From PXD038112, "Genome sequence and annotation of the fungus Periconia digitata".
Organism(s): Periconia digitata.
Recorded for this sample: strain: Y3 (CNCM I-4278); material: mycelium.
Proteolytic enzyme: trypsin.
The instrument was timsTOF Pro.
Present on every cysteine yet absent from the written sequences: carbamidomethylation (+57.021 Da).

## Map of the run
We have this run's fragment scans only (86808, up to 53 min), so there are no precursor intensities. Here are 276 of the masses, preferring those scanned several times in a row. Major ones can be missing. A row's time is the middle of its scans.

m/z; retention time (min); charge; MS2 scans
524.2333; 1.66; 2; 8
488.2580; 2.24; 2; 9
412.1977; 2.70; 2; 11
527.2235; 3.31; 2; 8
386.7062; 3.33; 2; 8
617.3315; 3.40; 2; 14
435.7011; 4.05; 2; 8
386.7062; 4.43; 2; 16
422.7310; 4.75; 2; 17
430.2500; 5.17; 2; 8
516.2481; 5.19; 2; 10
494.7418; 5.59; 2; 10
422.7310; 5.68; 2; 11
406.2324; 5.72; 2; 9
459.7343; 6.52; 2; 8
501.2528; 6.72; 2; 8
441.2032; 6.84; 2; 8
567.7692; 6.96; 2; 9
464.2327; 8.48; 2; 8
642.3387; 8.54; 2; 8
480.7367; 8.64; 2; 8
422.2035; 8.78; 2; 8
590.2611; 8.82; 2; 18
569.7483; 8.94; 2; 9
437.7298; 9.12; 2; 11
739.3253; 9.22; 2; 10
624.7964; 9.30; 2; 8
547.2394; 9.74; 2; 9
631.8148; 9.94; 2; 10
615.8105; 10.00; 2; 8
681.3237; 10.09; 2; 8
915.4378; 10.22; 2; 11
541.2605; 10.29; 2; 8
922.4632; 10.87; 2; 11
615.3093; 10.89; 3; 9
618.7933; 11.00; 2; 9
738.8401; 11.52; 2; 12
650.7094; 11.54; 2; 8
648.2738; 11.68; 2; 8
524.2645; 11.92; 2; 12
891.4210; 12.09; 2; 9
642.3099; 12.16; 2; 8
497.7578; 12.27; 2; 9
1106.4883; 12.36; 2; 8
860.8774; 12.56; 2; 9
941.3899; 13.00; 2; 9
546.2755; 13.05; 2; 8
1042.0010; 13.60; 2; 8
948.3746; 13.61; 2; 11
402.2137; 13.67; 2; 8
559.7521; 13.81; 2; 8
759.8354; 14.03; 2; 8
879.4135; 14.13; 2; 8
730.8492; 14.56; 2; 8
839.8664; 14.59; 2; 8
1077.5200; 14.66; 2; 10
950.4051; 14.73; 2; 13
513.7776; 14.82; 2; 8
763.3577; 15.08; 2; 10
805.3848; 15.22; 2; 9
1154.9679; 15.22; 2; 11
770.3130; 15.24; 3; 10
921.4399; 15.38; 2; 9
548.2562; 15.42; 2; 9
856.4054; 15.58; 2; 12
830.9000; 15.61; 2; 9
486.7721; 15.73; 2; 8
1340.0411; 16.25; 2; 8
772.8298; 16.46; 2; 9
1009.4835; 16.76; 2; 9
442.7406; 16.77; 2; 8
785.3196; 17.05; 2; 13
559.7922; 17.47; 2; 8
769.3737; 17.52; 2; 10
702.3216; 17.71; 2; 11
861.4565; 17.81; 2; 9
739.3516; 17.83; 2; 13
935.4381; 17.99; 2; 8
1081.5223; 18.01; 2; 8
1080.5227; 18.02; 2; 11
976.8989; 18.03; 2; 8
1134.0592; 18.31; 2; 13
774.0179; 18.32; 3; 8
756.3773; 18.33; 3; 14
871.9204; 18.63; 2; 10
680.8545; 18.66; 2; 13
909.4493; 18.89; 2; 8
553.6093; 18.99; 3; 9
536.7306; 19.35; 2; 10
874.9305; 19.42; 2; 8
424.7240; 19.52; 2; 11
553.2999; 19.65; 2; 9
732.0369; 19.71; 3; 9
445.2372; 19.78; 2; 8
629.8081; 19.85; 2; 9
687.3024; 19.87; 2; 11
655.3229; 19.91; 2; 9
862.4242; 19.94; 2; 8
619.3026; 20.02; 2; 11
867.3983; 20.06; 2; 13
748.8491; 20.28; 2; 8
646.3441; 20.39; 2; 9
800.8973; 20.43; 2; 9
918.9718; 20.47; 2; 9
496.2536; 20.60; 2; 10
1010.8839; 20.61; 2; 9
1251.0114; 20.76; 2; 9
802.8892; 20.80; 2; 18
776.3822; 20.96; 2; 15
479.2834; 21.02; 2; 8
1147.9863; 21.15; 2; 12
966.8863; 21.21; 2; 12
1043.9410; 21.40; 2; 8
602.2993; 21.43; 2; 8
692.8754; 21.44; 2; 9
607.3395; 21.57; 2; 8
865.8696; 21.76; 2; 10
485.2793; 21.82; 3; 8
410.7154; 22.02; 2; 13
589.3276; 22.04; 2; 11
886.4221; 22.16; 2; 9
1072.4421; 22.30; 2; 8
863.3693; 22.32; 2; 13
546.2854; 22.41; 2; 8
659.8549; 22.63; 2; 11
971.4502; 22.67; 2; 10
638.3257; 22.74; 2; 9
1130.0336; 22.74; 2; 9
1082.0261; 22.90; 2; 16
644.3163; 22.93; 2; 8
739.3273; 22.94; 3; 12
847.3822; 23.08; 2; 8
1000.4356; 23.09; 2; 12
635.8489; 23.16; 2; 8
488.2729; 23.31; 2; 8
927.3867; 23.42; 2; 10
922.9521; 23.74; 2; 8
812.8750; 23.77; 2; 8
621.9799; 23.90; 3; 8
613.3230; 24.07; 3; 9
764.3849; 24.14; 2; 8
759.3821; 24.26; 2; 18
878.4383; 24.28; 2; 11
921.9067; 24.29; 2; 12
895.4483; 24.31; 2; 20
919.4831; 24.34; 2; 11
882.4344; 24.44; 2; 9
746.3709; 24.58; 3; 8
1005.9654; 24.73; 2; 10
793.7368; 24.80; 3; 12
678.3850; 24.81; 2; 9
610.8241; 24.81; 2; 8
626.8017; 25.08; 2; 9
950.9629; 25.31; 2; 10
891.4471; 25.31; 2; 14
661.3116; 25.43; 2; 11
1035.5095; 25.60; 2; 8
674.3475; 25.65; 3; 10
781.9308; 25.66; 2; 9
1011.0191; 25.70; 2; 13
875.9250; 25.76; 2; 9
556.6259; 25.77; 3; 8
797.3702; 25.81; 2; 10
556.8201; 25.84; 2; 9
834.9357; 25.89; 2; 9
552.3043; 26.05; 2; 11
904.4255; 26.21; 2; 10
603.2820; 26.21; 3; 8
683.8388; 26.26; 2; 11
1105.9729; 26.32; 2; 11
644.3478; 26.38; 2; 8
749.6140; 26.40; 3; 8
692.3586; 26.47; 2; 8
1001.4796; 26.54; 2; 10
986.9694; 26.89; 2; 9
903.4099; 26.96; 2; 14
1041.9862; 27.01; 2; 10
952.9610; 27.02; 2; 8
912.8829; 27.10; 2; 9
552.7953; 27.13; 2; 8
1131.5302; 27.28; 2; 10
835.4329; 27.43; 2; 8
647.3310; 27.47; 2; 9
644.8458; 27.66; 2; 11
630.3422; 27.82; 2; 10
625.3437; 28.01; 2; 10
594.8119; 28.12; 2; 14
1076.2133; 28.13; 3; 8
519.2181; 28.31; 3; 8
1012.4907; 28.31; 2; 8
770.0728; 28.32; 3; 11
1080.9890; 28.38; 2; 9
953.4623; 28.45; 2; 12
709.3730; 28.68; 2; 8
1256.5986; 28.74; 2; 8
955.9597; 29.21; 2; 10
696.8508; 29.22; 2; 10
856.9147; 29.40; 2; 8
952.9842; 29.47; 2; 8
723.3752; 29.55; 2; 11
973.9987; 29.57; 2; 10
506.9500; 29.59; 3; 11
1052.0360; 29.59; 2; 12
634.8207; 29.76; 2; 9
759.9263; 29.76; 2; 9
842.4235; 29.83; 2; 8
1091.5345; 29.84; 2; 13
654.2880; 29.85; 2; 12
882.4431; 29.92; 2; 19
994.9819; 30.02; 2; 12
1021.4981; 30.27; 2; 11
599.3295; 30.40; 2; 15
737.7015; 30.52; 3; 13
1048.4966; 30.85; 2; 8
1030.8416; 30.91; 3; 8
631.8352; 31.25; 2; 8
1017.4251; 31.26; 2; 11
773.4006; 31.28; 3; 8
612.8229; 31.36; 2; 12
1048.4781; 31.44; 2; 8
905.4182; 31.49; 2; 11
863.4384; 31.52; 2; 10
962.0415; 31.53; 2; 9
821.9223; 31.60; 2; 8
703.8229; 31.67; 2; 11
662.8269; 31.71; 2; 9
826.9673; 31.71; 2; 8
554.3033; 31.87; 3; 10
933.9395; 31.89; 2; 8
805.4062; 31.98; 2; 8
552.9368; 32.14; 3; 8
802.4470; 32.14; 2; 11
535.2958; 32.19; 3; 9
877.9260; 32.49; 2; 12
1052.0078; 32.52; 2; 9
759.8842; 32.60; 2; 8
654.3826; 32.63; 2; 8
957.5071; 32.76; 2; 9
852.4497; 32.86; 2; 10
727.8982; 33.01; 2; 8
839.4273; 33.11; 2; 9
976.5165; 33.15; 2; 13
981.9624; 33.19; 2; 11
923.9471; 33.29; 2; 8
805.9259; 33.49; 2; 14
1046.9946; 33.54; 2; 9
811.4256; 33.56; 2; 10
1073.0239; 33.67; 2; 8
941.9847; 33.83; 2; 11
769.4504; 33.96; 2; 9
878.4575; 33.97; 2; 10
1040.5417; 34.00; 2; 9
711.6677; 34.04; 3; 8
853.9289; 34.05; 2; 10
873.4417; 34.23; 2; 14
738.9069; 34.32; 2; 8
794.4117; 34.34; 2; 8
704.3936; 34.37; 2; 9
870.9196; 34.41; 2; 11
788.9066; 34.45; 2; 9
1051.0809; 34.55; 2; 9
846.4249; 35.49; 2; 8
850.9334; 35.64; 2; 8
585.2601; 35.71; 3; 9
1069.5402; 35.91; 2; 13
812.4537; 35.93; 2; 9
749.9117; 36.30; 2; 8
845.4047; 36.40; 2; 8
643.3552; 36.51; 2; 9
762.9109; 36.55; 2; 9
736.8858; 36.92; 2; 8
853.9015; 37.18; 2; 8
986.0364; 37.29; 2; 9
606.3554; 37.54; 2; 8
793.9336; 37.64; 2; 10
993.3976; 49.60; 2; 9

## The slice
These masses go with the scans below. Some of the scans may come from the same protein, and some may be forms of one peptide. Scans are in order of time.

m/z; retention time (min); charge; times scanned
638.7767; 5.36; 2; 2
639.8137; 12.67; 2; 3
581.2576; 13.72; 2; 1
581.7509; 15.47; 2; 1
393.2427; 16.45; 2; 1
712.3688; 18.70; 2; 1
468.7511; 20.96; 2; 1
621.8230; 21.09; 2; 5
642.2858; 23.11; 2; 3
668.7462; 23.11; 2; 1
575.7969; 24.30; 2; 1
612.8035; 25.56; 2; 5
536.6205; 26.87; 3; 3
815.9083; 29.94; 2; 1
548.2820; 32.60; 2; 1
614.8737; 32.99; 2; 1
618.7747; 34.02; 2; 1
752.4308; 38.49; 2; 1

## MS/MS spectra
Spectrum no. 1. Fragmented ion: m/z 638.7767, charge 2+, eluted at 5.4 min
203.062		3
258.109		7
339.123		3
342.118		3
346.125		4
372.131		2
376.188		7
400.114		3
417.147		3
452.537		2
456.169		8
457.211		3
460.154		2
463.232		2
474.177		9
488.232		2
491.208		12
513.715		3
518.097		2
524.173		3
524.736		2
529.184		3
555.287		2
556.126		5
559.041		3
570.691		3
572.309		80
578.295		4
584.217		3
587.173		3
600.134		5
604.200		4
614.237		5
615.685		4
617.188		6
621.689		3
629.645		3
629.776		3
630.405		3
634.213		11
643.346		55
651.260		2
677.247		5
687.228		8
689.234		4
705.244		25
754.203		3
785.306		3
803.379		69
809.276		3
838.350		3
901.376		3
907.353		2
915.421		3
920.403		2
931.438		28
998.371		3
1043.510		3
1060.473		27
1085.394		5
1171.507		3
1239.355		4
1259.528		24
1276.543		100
Peaks accounted for:
346.13: b3
376.19: y3
456.17: b4-H2O
457.21: y8-H2O 2+
474.18: b4
555.29: y5-NH3
572.31: y5
617.19: b5-NH3
629.78: parent-H2O 2+
634.21: b5
643.35: y6
677.25: a6
687.23: b6-H2O
705.24: b6
803.38: y7
901.38: b8
931.44: y8
998.37: b9-NH3
1060.47: y9
1085.39: b10-NH3
1171.51: y10-H2O
1276.54: parent
Peptide matches: {"SEEQCAPVNSR": 0.99}
Protein: Ubiquitin-activating enzyme E1 1 (PDIGIT_LOCUS1867, A0A9W4U4U1)

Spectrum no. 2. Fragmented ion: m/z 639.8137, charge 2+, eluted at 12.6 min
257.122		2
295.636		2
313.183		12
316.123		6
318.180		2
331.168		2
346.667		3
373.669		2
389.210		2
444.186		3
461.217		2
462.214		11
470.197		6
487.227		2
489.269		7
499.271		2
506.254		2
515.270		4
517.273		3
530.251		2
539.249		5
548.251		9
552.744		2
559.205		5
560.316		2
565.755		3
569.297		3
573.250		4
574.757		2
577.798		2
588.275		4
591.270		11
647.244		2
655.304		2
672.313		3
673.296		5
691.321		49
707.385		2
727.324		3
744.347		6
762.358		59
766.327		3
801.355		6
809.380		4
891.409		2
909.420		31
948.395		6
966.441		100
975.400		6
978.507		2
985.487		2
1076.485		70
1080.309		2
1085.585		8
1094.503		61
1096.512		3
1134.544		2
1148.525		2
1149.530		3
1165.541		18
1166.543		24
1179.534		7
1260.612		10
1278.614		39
Peaks accounted for:
257.12: internal-AQG
313.18: b3
462.21: y4
517.27: b5
573.25: y5-NH3
574.76: y11-NH3 2+
691.32: y6
744.35: y7-H2O
762.36: y7
891.41: y8-H2O
909.42: y8
966.44: y9
1076.49: y10-H2O
1094.50: y10
1165.54: y11
1166.54: y11 13C
Peptide matches: {"LAQGFATQGEEK": 0.99}
Protein: Ubiquitin-activating enzyme E1 1 (PDIGIT_LOCUS1867, A0A9W4U4U1)

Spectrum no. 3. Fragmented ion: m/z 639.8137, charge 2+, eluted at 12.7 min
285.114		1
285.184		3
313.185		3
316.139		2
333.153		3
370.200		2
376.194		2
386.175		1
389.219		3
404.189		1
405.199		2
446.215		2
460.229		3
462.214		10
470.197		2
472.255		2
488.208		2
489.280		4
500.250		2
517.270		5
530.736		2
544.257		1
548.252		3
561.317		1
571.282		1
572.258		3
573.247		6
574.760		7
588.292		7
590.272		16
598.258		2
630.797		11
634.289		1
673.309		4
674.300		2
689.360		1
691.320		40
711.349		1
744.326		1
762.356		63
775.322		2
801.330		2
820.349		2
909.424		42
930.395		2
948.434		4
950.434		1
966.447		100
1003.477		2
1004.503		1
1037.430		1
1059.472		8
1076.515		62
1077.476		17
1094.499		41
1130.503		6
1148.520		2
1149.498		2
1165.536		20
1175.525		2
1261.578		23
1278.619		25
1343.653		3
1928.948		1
Same precursor as scan 2 and at about the same time. Recurring here: that scan's b5, y4, y6, y7, y8, y9, y10 and y11.
Peaks accounted for:
313.19: b3
333.15: internal-QGF
370.20: b4
404.19: internal-AQGF
405.20: y3
446.22: y8-H2O 2+
462.21: y4
489.28: a5
500.25: b5-NH3
517.27: b5
571.28: b6-NH3
572.26: y5-H2O
573.25: y5-NH3
574.76: y11-NH3 2+
590.27: y5
673.31: y6-H2O
674.30: y6-NH3
689.36: b7
691.32: y6
762.36: y7
909.42: y8
948.43: y9-H2O
966.45: y9
1003.48: b10
1077.48: y10-NH3
1094.50: y10
1148.52: y11-NH3
1165.54: y11
1278.62: parent
Peptide matches: {"LAQGFATQGEEK": 0.99}
Protein: Ubiquitin-activating enzyme E1 1 (PDIGIT_LOCUS1867, A0A9W4U4U1)

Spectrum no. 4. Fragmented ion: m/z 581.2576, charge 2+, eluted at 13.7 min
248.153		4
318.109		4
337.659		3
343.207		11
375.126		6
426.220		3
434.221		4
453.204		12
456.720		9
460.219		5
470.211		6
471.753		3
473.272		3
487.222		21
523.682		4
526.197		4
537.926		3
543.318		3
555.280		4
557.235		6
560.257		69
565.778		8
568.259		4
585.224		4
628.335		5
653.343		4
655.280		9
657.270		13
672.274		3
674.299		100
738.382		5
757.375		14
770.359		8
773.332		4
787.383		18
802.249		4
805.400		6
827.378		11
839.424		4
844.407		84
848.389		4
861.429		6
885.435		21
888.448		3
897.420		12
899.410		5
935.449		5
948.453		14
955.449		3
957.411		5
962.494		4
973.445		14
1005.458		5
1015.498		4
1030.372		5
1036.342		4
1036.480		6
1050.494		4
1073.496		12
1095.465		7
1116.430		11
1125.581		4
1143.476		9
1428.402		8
Peaks accounted for:
318.11: b3
343.21: y3
375.13: b4
487.22: y9 2+
560.26: y5
585.22: b6-NH3
657.27: y6-NH3
674.30: y6
770.36: y7-NH3
787.38: y7
827.38: y8-NH3
844.41: y8
973.45: y9
Peptide matches: {"GMEGLNGCAPR": 0.99}
Protein: Ubiquitin-activating enzyme E1 1 (PDIGIT_LOCUS1867, A0A9W4U4U1)

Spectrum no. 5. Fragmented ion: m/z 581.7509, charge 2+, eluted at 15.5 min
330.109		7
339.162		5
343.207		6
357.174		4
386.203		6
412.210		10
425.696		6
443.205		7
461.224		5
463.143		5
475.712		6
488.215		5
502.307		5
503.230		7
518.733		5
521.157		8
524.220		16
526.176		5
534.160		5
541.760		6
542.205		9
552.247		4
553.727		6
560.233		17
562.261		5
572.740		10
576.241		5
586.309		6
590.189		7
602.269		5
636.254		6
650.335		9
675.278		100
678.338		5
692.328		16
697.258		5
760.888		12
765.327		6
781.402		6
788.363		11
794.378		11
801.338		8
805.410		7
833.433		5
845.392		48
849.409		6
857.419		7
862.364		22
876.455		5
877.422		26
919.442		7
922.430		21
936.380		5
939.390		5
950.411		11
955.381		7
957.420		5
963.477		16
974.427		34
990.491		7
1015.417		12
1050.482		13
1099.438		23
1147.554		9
Relative to scan 4, this peptide measures about 0.99 Da heavier. Recurring here: scan 4's y3. Shifted by that mass: that scan's y6 to 675.28, y7 to 788.36, y8 to 845.39, y9 to 974.43.
Peaks accounted for:
343.21: y3
488.22: b5
503.23: y4
572.74: parent-H2O 2+
675.28: y6
788.36: y7
845.39: y8
957.42: y9-NH3
974.43: y9
Peptide matches: {"GMEGLN(deam)GCAPR": 0.95}
Protein: Ubiquitin-activating enzyme E1 1 (PDIGIT_LOCUS1867, A0A9W4U4U1)

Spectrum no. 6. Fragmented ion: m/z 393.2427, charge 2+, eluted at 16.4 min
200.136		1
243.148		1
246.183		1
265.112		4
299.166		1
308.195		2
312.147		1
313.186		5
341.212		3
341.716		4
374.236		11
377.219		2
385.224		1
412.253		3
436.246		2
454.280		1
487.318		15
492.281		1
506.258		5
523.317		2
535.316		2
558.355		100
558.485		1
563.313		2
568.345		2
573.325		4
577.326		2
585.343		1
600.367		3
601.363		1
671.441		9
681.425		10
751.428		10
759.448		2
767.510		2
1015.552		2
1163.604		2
Peaks accounted for:
200.14: a2
246.18: y2
299.17: b3
313.19: internal-ALAG
341.21: internal-LAGV
374.24: y4
412.25: b4
487.32: y5
558.36: y6
671.44: y7
Peptide matches: {"NIALAGVK": 0.99}
Protein: Ubiquitin-activating enzyme E1 1 (PDIGIT_LOCUS1867, A0A9W4U4U1)

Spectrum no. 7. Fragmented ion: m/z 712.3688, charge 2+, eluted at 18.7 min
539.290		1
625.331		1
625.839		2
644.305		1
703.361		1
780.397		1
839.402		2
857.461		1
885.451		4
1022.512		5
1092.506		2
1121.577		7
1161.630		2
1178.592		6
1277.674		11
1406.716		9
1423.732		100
Peaks accounted for:
539.29: y5
644.31: b5
703.36: parent-H2O 2+
857.46: a7
885.45: b7
1022.51: b8
1121.58: b9
1161.63: y10
1178.59: b10
1277.67: b11
1423.73: parent
Peptide matches: {"FDRPQQLHVGVQ": 0.99}
Protein: Ubiquitin-activating enzyme E1 1 (PDIGIT_LOCUS1867, A0A9W4U4U1)

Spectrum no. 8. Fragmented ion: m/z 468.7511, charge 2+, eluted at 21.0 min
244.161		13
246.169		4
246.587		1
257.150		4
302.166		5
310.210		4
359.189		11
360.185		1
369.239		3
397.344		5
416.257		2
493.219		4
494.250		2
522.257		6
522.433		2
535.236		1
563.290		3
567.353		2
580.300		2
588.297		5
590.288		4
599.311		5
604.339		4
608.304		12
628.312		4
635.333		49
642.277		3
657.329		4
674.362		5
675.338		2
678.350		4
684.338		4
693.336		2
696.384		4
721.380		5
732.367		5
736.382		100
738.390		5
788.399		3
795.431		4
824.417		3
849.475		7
Peaks accounted for:
244.16: y2
302.17: b3
359.19: y3
360.19: y6-NH3 2+
522.26: y4
635.33: y5
675.34: b6-H2O
693.34: b6
736.38: y6
849.48: y7
Peptide matches: {"SLTLYDPK": 0.99}
Protein: Ubiquitin-activating enzyme E1 1 (PDIGIT_LOCUS1867, A0A9W4U4U1)

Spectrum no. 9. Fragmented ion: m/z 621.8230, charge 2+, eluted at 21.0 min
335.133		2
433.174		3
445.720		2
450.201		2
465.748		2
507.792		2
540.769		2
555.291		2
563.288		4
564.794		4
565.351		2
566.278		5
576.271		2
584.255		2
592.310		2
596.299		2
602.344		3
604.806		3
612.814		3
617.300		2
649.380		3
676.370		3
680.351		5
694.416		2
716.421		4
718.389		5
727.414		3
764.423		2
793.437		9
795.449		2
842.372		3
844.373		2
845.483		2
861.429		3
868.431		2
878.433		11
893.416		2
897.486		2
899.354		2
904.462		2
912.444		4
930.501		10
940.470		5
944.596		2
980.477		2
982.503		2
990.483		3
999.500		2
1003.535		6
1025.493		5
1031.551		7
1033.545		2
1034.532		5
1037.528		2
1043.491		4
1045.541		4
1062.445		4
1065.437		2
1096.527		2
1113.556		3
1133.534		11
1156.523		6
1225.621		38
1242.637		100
Peaks accounted for:
433.17: b4-NH3
450.20: b4
465.75: y8 2+
563.29: b5
564.79: y10 2+
612.81: parent-H2O 2+
676.37: b6
680.35: y6
793.44: y7
878.43: b8
930.50: y8
1025.49: b9
1031.55: y9
1096.53: b10
1242.64: parent
Peptide matches: {"NPTHLISDFAK": 0.99}
Protein: Ubiquitin-activating enzyme E1 1 (PDIGIT_LOCUS1867, A0A9W4U4U1)

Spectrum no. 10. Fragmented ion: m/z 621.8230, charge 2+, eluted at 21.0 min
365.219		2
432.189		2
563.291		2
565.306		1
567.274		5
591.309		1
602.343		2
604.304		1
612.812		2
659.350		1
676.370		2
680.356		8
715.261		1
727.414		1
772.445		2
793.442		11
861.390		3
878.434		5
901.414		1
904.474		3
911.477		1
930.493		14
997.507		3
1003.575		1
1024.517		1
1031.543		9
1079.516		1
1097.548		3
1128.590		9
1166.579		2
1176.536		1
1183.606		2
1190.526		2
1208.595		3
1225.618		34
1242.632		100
The same precursor as scan 9 and at about the same time. The peaks in common include that scan's b5, b6, b8, y6, y7, y8 and y9.
Peaks accounted for:
365.22: y3
432.19: b4-H2O
563.29: b5
567.27: y5
612.81: parent-H2O 2+
659.35: b6-NH3
676.37: b6
680.36: y6
793.44: y7
861.39: b8-NH3
878.43: b8
930.49: y8
1031.54: y9
1079.52: b10-NH3
1128.59: y10
1242.63: parent
Peptide matches: {"NPTHLISDFAK": 0.99}
Protein: Ubiquitin-activating enzyme E1 1 (PDIGIT_LOCUS1867, A0A9W4U4U1)

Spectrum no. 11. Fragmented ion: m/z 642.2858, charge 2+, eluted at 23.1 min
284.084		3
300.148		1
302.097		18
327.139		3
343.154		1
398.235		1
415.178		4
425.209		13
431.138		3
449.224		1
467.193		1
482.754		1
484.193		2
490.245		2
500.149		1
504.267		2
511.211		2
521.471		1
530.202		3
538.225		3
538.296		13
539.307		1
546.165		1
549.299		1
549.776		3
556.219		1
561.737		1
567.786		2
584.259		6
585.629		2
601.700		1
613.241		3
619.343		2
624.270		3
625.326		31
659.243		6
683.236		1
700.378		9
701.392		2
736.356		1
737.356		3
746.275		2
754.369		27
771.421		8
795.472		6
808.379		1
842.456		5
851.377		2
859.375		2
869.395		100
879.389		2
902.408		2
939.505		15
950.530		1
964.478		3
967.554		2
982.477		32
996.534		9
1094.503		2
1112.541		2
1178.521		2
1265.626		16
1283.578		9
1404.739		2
Peaks accounted for:
284.08: b3-H2O
302.10: b3
415.18: b4
425.21: y3
530.20: b5
538.30: y4
625.33: y5
659.24: b6
736.36: y6-H2O
737.36: y6-NH3
746.28: b7
754.37: y6
851.38: y7-H2O
859.38: b8
869.40: y7
964.48: y8-H2O
982.48: y8
1094.50: y9-NH3
Peptide matches: {"DGEIDESLYSR": 0.99}
Protein: Ubiquitin-activating enzyme E1 1 (PDIGIT_LOCUS1867, A0A9W4U4U1)
Likely also present: DATGPAAPVDELK, charge 2, m/z 642.32; its peaks: b7 584.26, y6 700.38, y7 771.42, y8 842.46, y9 939.51, y10 996.53

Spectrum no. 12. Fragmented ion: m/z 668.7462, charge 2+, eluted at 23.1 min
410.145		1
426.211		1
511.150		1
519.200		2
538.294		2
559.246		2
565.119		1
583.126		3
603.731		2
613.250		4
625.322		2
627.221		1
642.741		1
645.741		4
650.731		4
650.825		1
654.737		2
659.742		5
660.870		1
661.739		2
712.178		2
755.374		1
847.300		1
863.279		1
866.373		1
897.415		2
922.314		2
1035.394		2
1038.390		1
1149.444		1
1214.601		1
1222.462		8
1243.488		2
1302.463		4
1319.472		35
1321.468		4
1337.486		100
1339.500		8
Peaks accounted for:
538.29: y4
625.32: y5
659.74: parent-H2O 2+
922.31: y7
1035.39: y8
Peptide matches: {"DGEIDESLYSR, carrying an iron(III) ion in place of three protons (+52.911 Da) at an undetermined site": 0.40}
Protein: Ubiquitin-activating enzyme E1 1 (PDIGIT_LOCUS1867, A0A9W4U4U1), if the peptide is right

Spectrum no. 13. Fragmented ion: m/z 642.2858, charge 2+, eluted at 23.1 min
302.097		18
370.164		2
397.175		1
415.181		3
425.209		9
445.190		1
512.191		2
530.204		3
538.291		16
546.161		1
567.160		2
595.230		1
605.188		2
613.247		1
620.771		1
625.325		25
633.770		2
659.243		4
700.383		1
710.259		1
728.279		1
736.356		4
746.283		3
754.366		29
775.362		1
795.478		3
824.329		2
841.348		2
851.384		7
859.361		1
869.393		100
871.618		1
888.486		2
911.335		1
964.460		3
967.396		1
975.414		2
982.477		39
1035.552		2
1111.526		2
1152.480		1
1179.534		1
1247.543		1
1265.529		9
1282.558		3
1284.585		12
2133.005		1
Same precursor as scan 11 and at about the same time. Shared peaks include scan 11's b7, b8, y3, y4, y5, y6, y7 and y8.
Peaks accounted for:
302.10: b3
397.18: b4-H2O
415.18: b4
425.21: y3
445.19: internal-IDES
512.19: b5-H2O
530.20: b5
538.29: y4
625.33: y5
633.77: parent-NH3 2+
659.24: b6
728.28: b7-H2O
736.36: y6-H2O
746.28: b7
754.37: y6
841.35: b8-H2O
851.38: y7-H2O
859.36: b8
869.39: y7
964.46: y8-H2O
982.48: y8
1111.53: y9
Peptide matches: {"DGEIDESLYSR": 0.99}
Protein: Ubiquitin-activating enzyme E1 1 (PDIGIT_LOCUS1867, A0A9W4U4U1)

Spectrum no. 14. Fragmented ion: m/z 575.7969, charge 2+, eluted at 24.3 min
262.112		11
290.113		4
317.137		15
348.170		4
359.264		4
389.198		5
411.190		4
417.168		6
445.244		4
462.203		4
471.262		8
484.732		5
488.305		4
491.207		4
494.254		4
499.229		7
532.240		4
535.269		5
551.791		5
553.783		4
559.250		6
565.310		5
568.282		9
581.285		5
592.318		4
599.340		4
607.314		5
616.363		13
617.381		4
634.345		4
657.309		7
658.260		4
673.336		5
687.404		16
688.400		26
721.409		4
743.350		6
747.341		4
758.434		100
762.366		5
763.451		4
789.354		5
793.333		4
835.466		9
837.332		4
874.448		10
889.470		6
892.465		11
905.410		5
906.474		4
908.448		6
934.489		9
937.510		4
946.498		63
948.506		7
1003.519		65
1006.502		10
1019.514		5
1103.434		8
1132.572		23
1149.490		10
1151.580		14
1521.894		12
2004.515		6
Peaks accounted for:
359.26: y3
445.24: y8 2+
488.31: y4
599.34: y5-NH3
616.36: y5
687.40: y6
758.43: y7
889.47: y8
946.50: y9
1003.52: y10
Peptide matches: {"FGGMAAQEVLK": 0.99}
Protein: Ubiquitin-activating enzyme E1 1 (PDIGIT_LOCUS1867, A0A9W4U4U1)

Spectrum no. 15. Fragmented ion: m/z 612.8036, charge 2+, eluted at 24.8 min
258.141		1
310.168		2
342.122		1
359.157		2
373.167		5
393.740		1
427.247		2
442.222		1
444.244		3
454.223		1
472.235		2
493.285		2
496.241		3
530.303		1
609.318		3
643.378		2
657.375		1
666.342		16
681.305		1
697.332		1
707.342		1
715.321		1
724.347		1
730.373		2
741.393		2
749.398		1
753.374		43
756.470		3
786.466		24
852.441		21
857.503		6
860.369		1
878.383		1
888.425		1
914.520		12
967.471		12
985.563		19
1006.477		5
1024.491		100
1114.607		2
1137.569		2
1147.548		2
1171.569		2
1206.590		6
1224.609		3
Peaks accounted for:
258.14: b3
359.16: internal-GDVS
373.17: b4
444.24: a5
454.22: b5-H2O
472.24: b5
496.24: y4
609.32: y5
666.34: y6
753.37: y7
852.44: y8
967.47: y9
1006.48: y10-H2O
1024.49: y10
1137.57: y11
1224.61: parent
Peptide matches: {"SIGDVSGLGEYK": 0.99}
Protein: Ubiquitin-activating enzyme E1 1 (PDIGIT_LOCUS1867, A0A9W4U4U1)

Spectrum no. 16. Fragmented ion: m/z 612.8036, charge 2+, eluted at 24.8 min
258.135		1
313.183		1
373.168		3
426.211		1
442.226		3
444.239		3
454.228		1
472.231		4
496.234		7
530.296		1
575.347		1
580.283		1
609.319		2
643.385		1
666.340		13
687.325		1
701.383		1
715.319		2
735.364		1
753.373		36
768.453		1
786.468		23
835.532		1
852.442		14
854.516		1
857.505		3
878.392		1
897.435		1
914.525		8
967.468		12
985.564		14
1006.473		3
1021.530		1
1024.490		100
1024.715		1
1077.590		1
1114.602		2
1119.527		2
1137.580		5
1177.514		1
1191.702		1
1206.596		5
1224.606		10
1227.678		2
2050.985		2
The same precursor as scan 15 and at about the same time. Recurring here: that scan's y4, y5, y6, y7, y8, y9, y10 and y11.
Peaks accounted for:
373.17: b4
444.24: a5
454.23: b5-H2O
472.23: b5
496.23: y4
609.32: y5
666.34: y6
735.36: y7-H2O
753.37: y7
852.44: y8
897.44: b10-H2O
967.47: y9
1006.47: y10-H2O
1024.49: y10
1137.58: y11
1224.61: parent
Peptide matches: {"SIGDVSGLGEYK": 0.99}
Protein: Ubiquitin-activating enzyme E1 1 (PDIGIT_LOCUS1867, A0A9W4U4U1)

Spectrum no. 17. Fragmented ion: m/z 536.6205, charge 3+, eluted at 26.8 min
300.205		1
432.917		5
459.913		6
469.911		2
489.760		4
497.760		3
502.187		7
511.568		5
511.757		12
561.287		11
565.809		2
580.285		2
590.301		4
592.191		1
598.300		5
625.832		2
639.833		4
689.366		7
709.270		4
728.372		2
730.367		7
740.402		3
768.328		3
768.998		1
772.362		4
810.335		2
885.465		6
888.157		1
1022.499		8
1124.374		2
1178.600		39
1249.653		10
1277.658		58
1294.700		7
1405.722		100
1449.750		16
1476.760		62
Relative to scan 7, this peptide measures about 184.12 Da heavier. Recurring here: scan 7's b7, b8, b10 and b11.
Peaks accounted for:
511.76: b8 2+
561.29: b9 2+
730.37: b13-NH3 2+
772.36: b6
885.47: b7
1022.50: b8
1178.60: b10
1277.66: b11
1405.72: b12
1476.76: b13
Peptide matches: {"FDRPQQLHVGVQAL": 0.95}
Protein: Ubiquitin-activating enzyme E1 1 (PDIGIT_LOCUS1867, A0A9W4U4U1)

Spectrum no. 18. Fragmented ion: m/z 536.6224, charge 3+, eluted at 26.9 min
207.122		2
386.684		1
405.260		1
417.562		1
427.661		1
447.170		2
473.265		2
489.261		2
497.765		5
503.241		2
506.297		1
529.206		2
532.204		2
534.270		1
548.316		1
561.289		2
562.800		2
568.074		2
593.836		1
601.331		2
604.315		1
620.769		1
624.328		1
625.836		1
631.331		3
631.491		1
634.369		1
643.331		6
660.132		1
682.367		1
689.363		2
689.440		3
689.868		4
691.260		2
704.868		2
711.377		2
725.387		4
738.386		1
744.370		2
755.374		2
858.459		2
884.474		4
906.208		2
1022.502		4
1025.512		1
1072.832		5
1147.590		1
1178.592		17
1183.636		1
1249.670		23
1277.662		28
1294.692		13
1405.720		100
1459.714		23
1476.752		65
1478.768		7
The same precursor as scan 17 and at about the same time. The peaks in common include that scan's b8, b9 2+, b10, b11, b12 and b13.
Peaks accounted for:
386.68: b6 2+
503.24: b8-NH3 2+
561.29: b9 2+
604.32: internal-PQQLH
1022.50: b8
1178.59: b10
1249.67: a11
1277.66: b11
1405.72: b12
1459.71: b13-NH3
1476.75: b13
Peptide matches: {"FDRPQQLHVGVQAL": 0.85}
Protein: Ubiquitin-activating enzyme E1 1 (PDIGIT_LOCUS1867, A0A9W4U4U1)

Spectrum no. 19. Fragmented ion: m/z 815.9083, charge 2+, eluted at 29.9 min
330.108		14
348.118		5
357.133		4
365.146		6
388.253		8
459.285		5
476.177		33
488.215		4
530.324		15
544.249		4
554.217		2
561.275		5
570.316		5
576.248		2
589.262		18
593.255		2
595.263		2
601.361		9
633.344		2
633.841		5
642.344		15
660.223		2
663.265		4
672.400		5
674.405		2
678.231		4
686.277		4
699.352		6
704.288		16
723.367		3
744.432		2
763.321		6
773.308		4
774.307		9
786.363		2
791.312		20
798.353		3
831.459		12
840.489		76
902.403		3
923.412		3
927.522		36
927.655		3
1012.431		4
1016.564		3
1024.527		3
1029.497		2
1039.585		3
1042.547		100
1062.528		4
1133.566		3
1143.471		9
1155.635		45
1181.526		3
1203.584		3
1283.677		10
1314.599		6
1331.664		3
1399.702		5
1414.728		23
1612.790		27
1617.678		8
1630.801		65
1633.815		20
Peaks accounted for:
330.11: b3-H2O
348.12: b3
388.25: y3
459.29: y4
476.18: b4
488.22: internal-MQID
530.32: y5
589.26: b5
601.36: y6
633.34: y13-H2O 2+
633.84: y13-NH3 2+
642.34: y13 2+
672.40: y7
686.28: b6-H2O
699.35: y14-NH3 2+
704.29: b6
763.32: a7
773.31: b7-H2O
791.31: b7
840.49: y9
927.52: y10
1012.43: b10-H2O
1024.53: y11-H2O
1042.55: y11
1155.64: y12
1283.68: y13
1414.73: y14
1630.80: parent
Peptide matches: {"DTMQIDSPAAAAAQLK": 0.99}
Protein: Ubiquitin-activating enzyme E1 1 (PDIGIT_LOCUS1867, A0A9W4U4U1)

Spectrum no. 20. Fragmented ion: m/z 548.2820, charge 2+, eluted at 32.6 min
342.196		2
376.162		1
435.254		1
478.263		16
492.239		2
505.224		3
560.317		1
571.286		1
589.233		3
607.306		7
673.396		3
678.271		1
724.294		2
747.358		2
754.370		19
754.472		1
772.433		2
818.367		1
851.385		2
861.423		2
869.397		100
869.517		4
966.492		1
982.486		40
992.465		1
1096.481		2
Peaks accounted for:
342.20: b3
478.26: y4
505.22: internal-IDFE
607.31: y5
754.37: y6
851.39: y7-H2O
869.40: y7
982.49: y8
Peptide matches: {"IIDFEPFSK": 0.99}
Protein: Ubiquitin-activating enzyme E1 1 (PDIGIT_LOCUS1867, A0A9W4U4U1)

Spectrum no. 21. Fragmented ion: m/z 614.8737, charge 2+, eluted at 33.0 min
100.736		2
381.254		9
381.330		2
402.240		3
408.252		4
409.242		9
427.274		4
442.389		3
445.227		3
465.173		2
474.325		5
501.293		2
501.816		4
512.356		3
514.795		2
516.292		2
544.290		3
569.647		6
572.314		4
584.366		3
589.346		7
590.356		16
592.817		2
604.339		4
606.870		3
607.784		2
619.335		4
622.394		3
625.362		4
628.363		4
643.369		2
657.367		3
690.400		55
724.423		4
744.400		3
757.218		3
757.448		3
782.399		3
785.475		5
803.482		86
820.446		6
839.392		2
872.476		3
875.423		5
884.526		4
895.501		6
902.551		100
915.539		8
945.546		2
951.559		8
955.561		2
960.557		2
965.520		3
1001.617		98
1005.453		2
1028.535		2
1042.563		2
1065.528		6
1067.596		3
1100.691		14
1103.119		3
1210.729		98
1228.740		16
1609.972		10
Peaks accounted for:
402.24: y7 2+
408.25: b4-H2O
409.24: b4-NH3
474.33: y4
589.35: y5
622.39: b6-H2O
690.40: y6
785.48: y7-H2O
803.48: y7
902.55: y8
1001.62: y9
1100.69: y10
1228.74: parent
Peptide matches: {"QVVVLTDTLLK": 0.99}
Protein: Ubiquitin-activating enzyme E1 1 (PDIGIT_LOCUS1867, A0A9W4U4U1)

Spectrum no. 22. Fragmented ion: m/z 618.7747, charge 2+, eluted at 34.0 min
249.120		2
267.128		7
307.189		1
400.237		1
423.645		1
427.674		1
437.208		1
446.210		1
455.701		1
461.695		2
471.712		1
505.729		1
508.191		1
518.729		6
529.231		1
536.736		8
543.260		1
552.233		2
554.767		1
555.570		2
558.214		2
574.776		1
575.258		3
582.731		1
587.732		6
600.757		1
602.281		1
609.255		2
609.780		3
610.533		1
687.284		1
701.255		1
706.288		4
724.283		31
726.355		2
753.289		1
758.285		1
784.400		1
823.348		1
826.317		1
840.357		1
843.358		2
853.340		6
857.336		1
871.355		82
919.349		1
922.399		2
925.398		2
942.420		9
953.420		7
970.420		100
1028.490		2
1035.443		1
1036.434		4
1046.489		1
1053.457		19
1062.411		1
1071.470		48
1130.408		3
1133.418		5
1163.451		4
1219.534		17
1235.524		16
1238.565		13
Peaks accounted for:
249.12: y2-H2O
267.13: y2
437.21: b4
552.23: b5
609.26: b6
609.78: parent-H2O 2+
706.29: b7-H2O
724.28: b7
843.36: a8
853.34: b8-H2O
871.36: b8
942.42: a9
970.42: b9
1053.46: b10-H2O
1071.47: b10
Peptide matches: {"HGLEDGDFVTF": 0.99}
Protein: Ubiquitin-activating enzyme E1 1 (PDIGIT_LOCUS1867, A0A9W4U4U1)

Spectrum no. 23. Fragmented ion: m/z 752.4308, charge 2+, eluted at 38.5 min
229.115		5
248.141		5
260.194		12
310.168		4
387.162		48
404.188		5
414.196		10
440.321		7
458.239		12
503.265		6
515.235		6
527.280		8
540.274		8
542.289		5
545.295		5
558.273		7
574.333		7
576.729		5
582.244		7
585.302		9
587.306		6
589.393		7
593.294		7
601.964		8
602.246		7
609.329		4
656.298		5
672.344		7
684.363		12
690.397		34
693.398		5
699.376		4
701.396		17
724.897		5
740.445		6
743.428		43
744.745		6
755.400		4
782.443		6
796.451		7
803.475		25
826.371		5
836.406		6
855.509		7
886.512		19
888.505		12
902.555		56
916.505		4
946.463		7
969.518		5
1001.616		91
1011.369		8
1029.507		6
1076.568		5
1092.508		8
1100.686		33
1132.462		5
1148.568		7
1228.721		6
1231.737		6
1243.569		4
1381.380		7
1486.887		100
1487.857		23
Against scan 21, the neutral mass is about 275.11 Da heavier. Recurring here: that scan's y6, y7, y8, y9 and y10.
Peaks accounted for:
248.14: a2
260.19: y2
387.16: b3-NH3
404.19: b3
503.27: b4
585.30: b5-NH3
684.36: b6-NH3
690.40: y6
701.40: b6
743.43: parent-H2O 2+
796.45: b7-H2O
803.48: y7
902.56: y8
1001.62: y9
1100.69: y10
1228.72: y11
Peptide matches: {"QFQVVVLTDTLLK": 0.99}
Protein: Ubiquitin-activating enzyme E1 1 (PDIGIT_LOCUS1867, A0A9W4U4U1)

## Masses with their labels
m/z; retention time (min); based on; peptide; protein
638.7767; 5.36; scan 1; SEEQCAPVNSR; Ubiquitin-activating enzyme E1 1 (A0A9W4U4U1)
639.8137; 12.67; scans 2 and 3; LAQGFATQGEEK; Ubiquitin-activating enzyme E1 1 (A0A9W4U4U1)
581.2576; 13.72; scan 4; GMEGLNGCAPR; Ubiquitin-activating enzyme E1 1 (A0A9W4U4U1)
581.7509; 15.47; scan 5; GMEGLN(deam)GCAPR; Ubiquitin-activating enzyme E1 1 (A0A9W4U4U1)
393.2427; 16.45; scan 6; NIALAGVK; Ubiquitin-activating enzyme E1 1 (A0A9W4U4U1)
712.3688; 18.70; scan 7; FDRPQQLHVGVQ; Ubiquitin-activating enzyme E1 1 (A0A9W4U4U1)
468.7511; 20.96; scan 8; SLTLYDPK; Ubiquitin-activating enzyme E1 1 (A0A9W4U4U1)
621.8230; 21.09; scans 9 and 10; NPTHLISDFAK; Ubiquitin-activating enzyme E1 1 (A0A9W4U4U1)
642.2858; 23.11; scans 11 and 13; DGEIDESLYSR; Ubiquitin-activating enzyme E1 1 (A0A9W4U4U1)
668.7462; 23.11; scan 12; DGEIDESLYSR + an iron(III) ion in place of three protons (+52.911 Da) (site open) (only a guess); Ubiquitin-activating enzyme E1 1 (A0A9W4U4U1), if the peptide is right
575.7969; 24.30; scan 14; FGGMAAQEVLK; Ubiquitin-activating enzyme E1 1 (A0A9W4U4U1)
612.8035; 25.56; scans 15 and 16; SIGDVSGLGEYK; Ubiquitin-activating enzyme E1 1 (A0A9W4U4U1)
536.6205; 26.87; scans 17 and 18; FDRPQQLHVGVQAL; Ubiquitin-activating enzyme E1 1 (A0A9W4U4U1)
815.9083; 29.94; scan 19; DTMQIDSPAAAAAQLK; Ubiquitin-activating enzyme E1 1 (A0A9W4U4U1)
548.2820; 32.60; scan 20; IIDFEPFSK; Ubiquitin-activating enzyme E1 1 (A0A9W4U4U1)
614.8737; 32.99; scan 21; QVVVLTDTLLK; Ubiquitin-activating enzyme E1 1 (A0A9W4U4U1)
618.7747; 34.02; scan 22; HGLEDGDFVTF; Ubiquitin-activating enzyme E1 1 (A0A9W4U4U1)
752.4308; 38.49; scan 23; QFQVVVLTDTLLK; Ubiquitin-activating enzyme E1 1 (A0A9W4U4U1)

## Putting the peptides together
- Scans 1, 2, 3, 4, 5, 6, 7, 8, 9, 10, 11, 13, 14, 15, 16, 17, 18, 19, 20, 21, 22 and 23: 16 peptides of Ubiquitin-activating enzyme E1 1 (PDIGIT_LOCUS1867, A0A9W4U4U1). These scans cover residues 5-20, 23-33, 66-81, 137-149, 217-227, 232-242, 253-264, 277-285, 289-313, 339-350, 376-386 and 414-424 of its 1036 residues. Scan 12 may belong here too.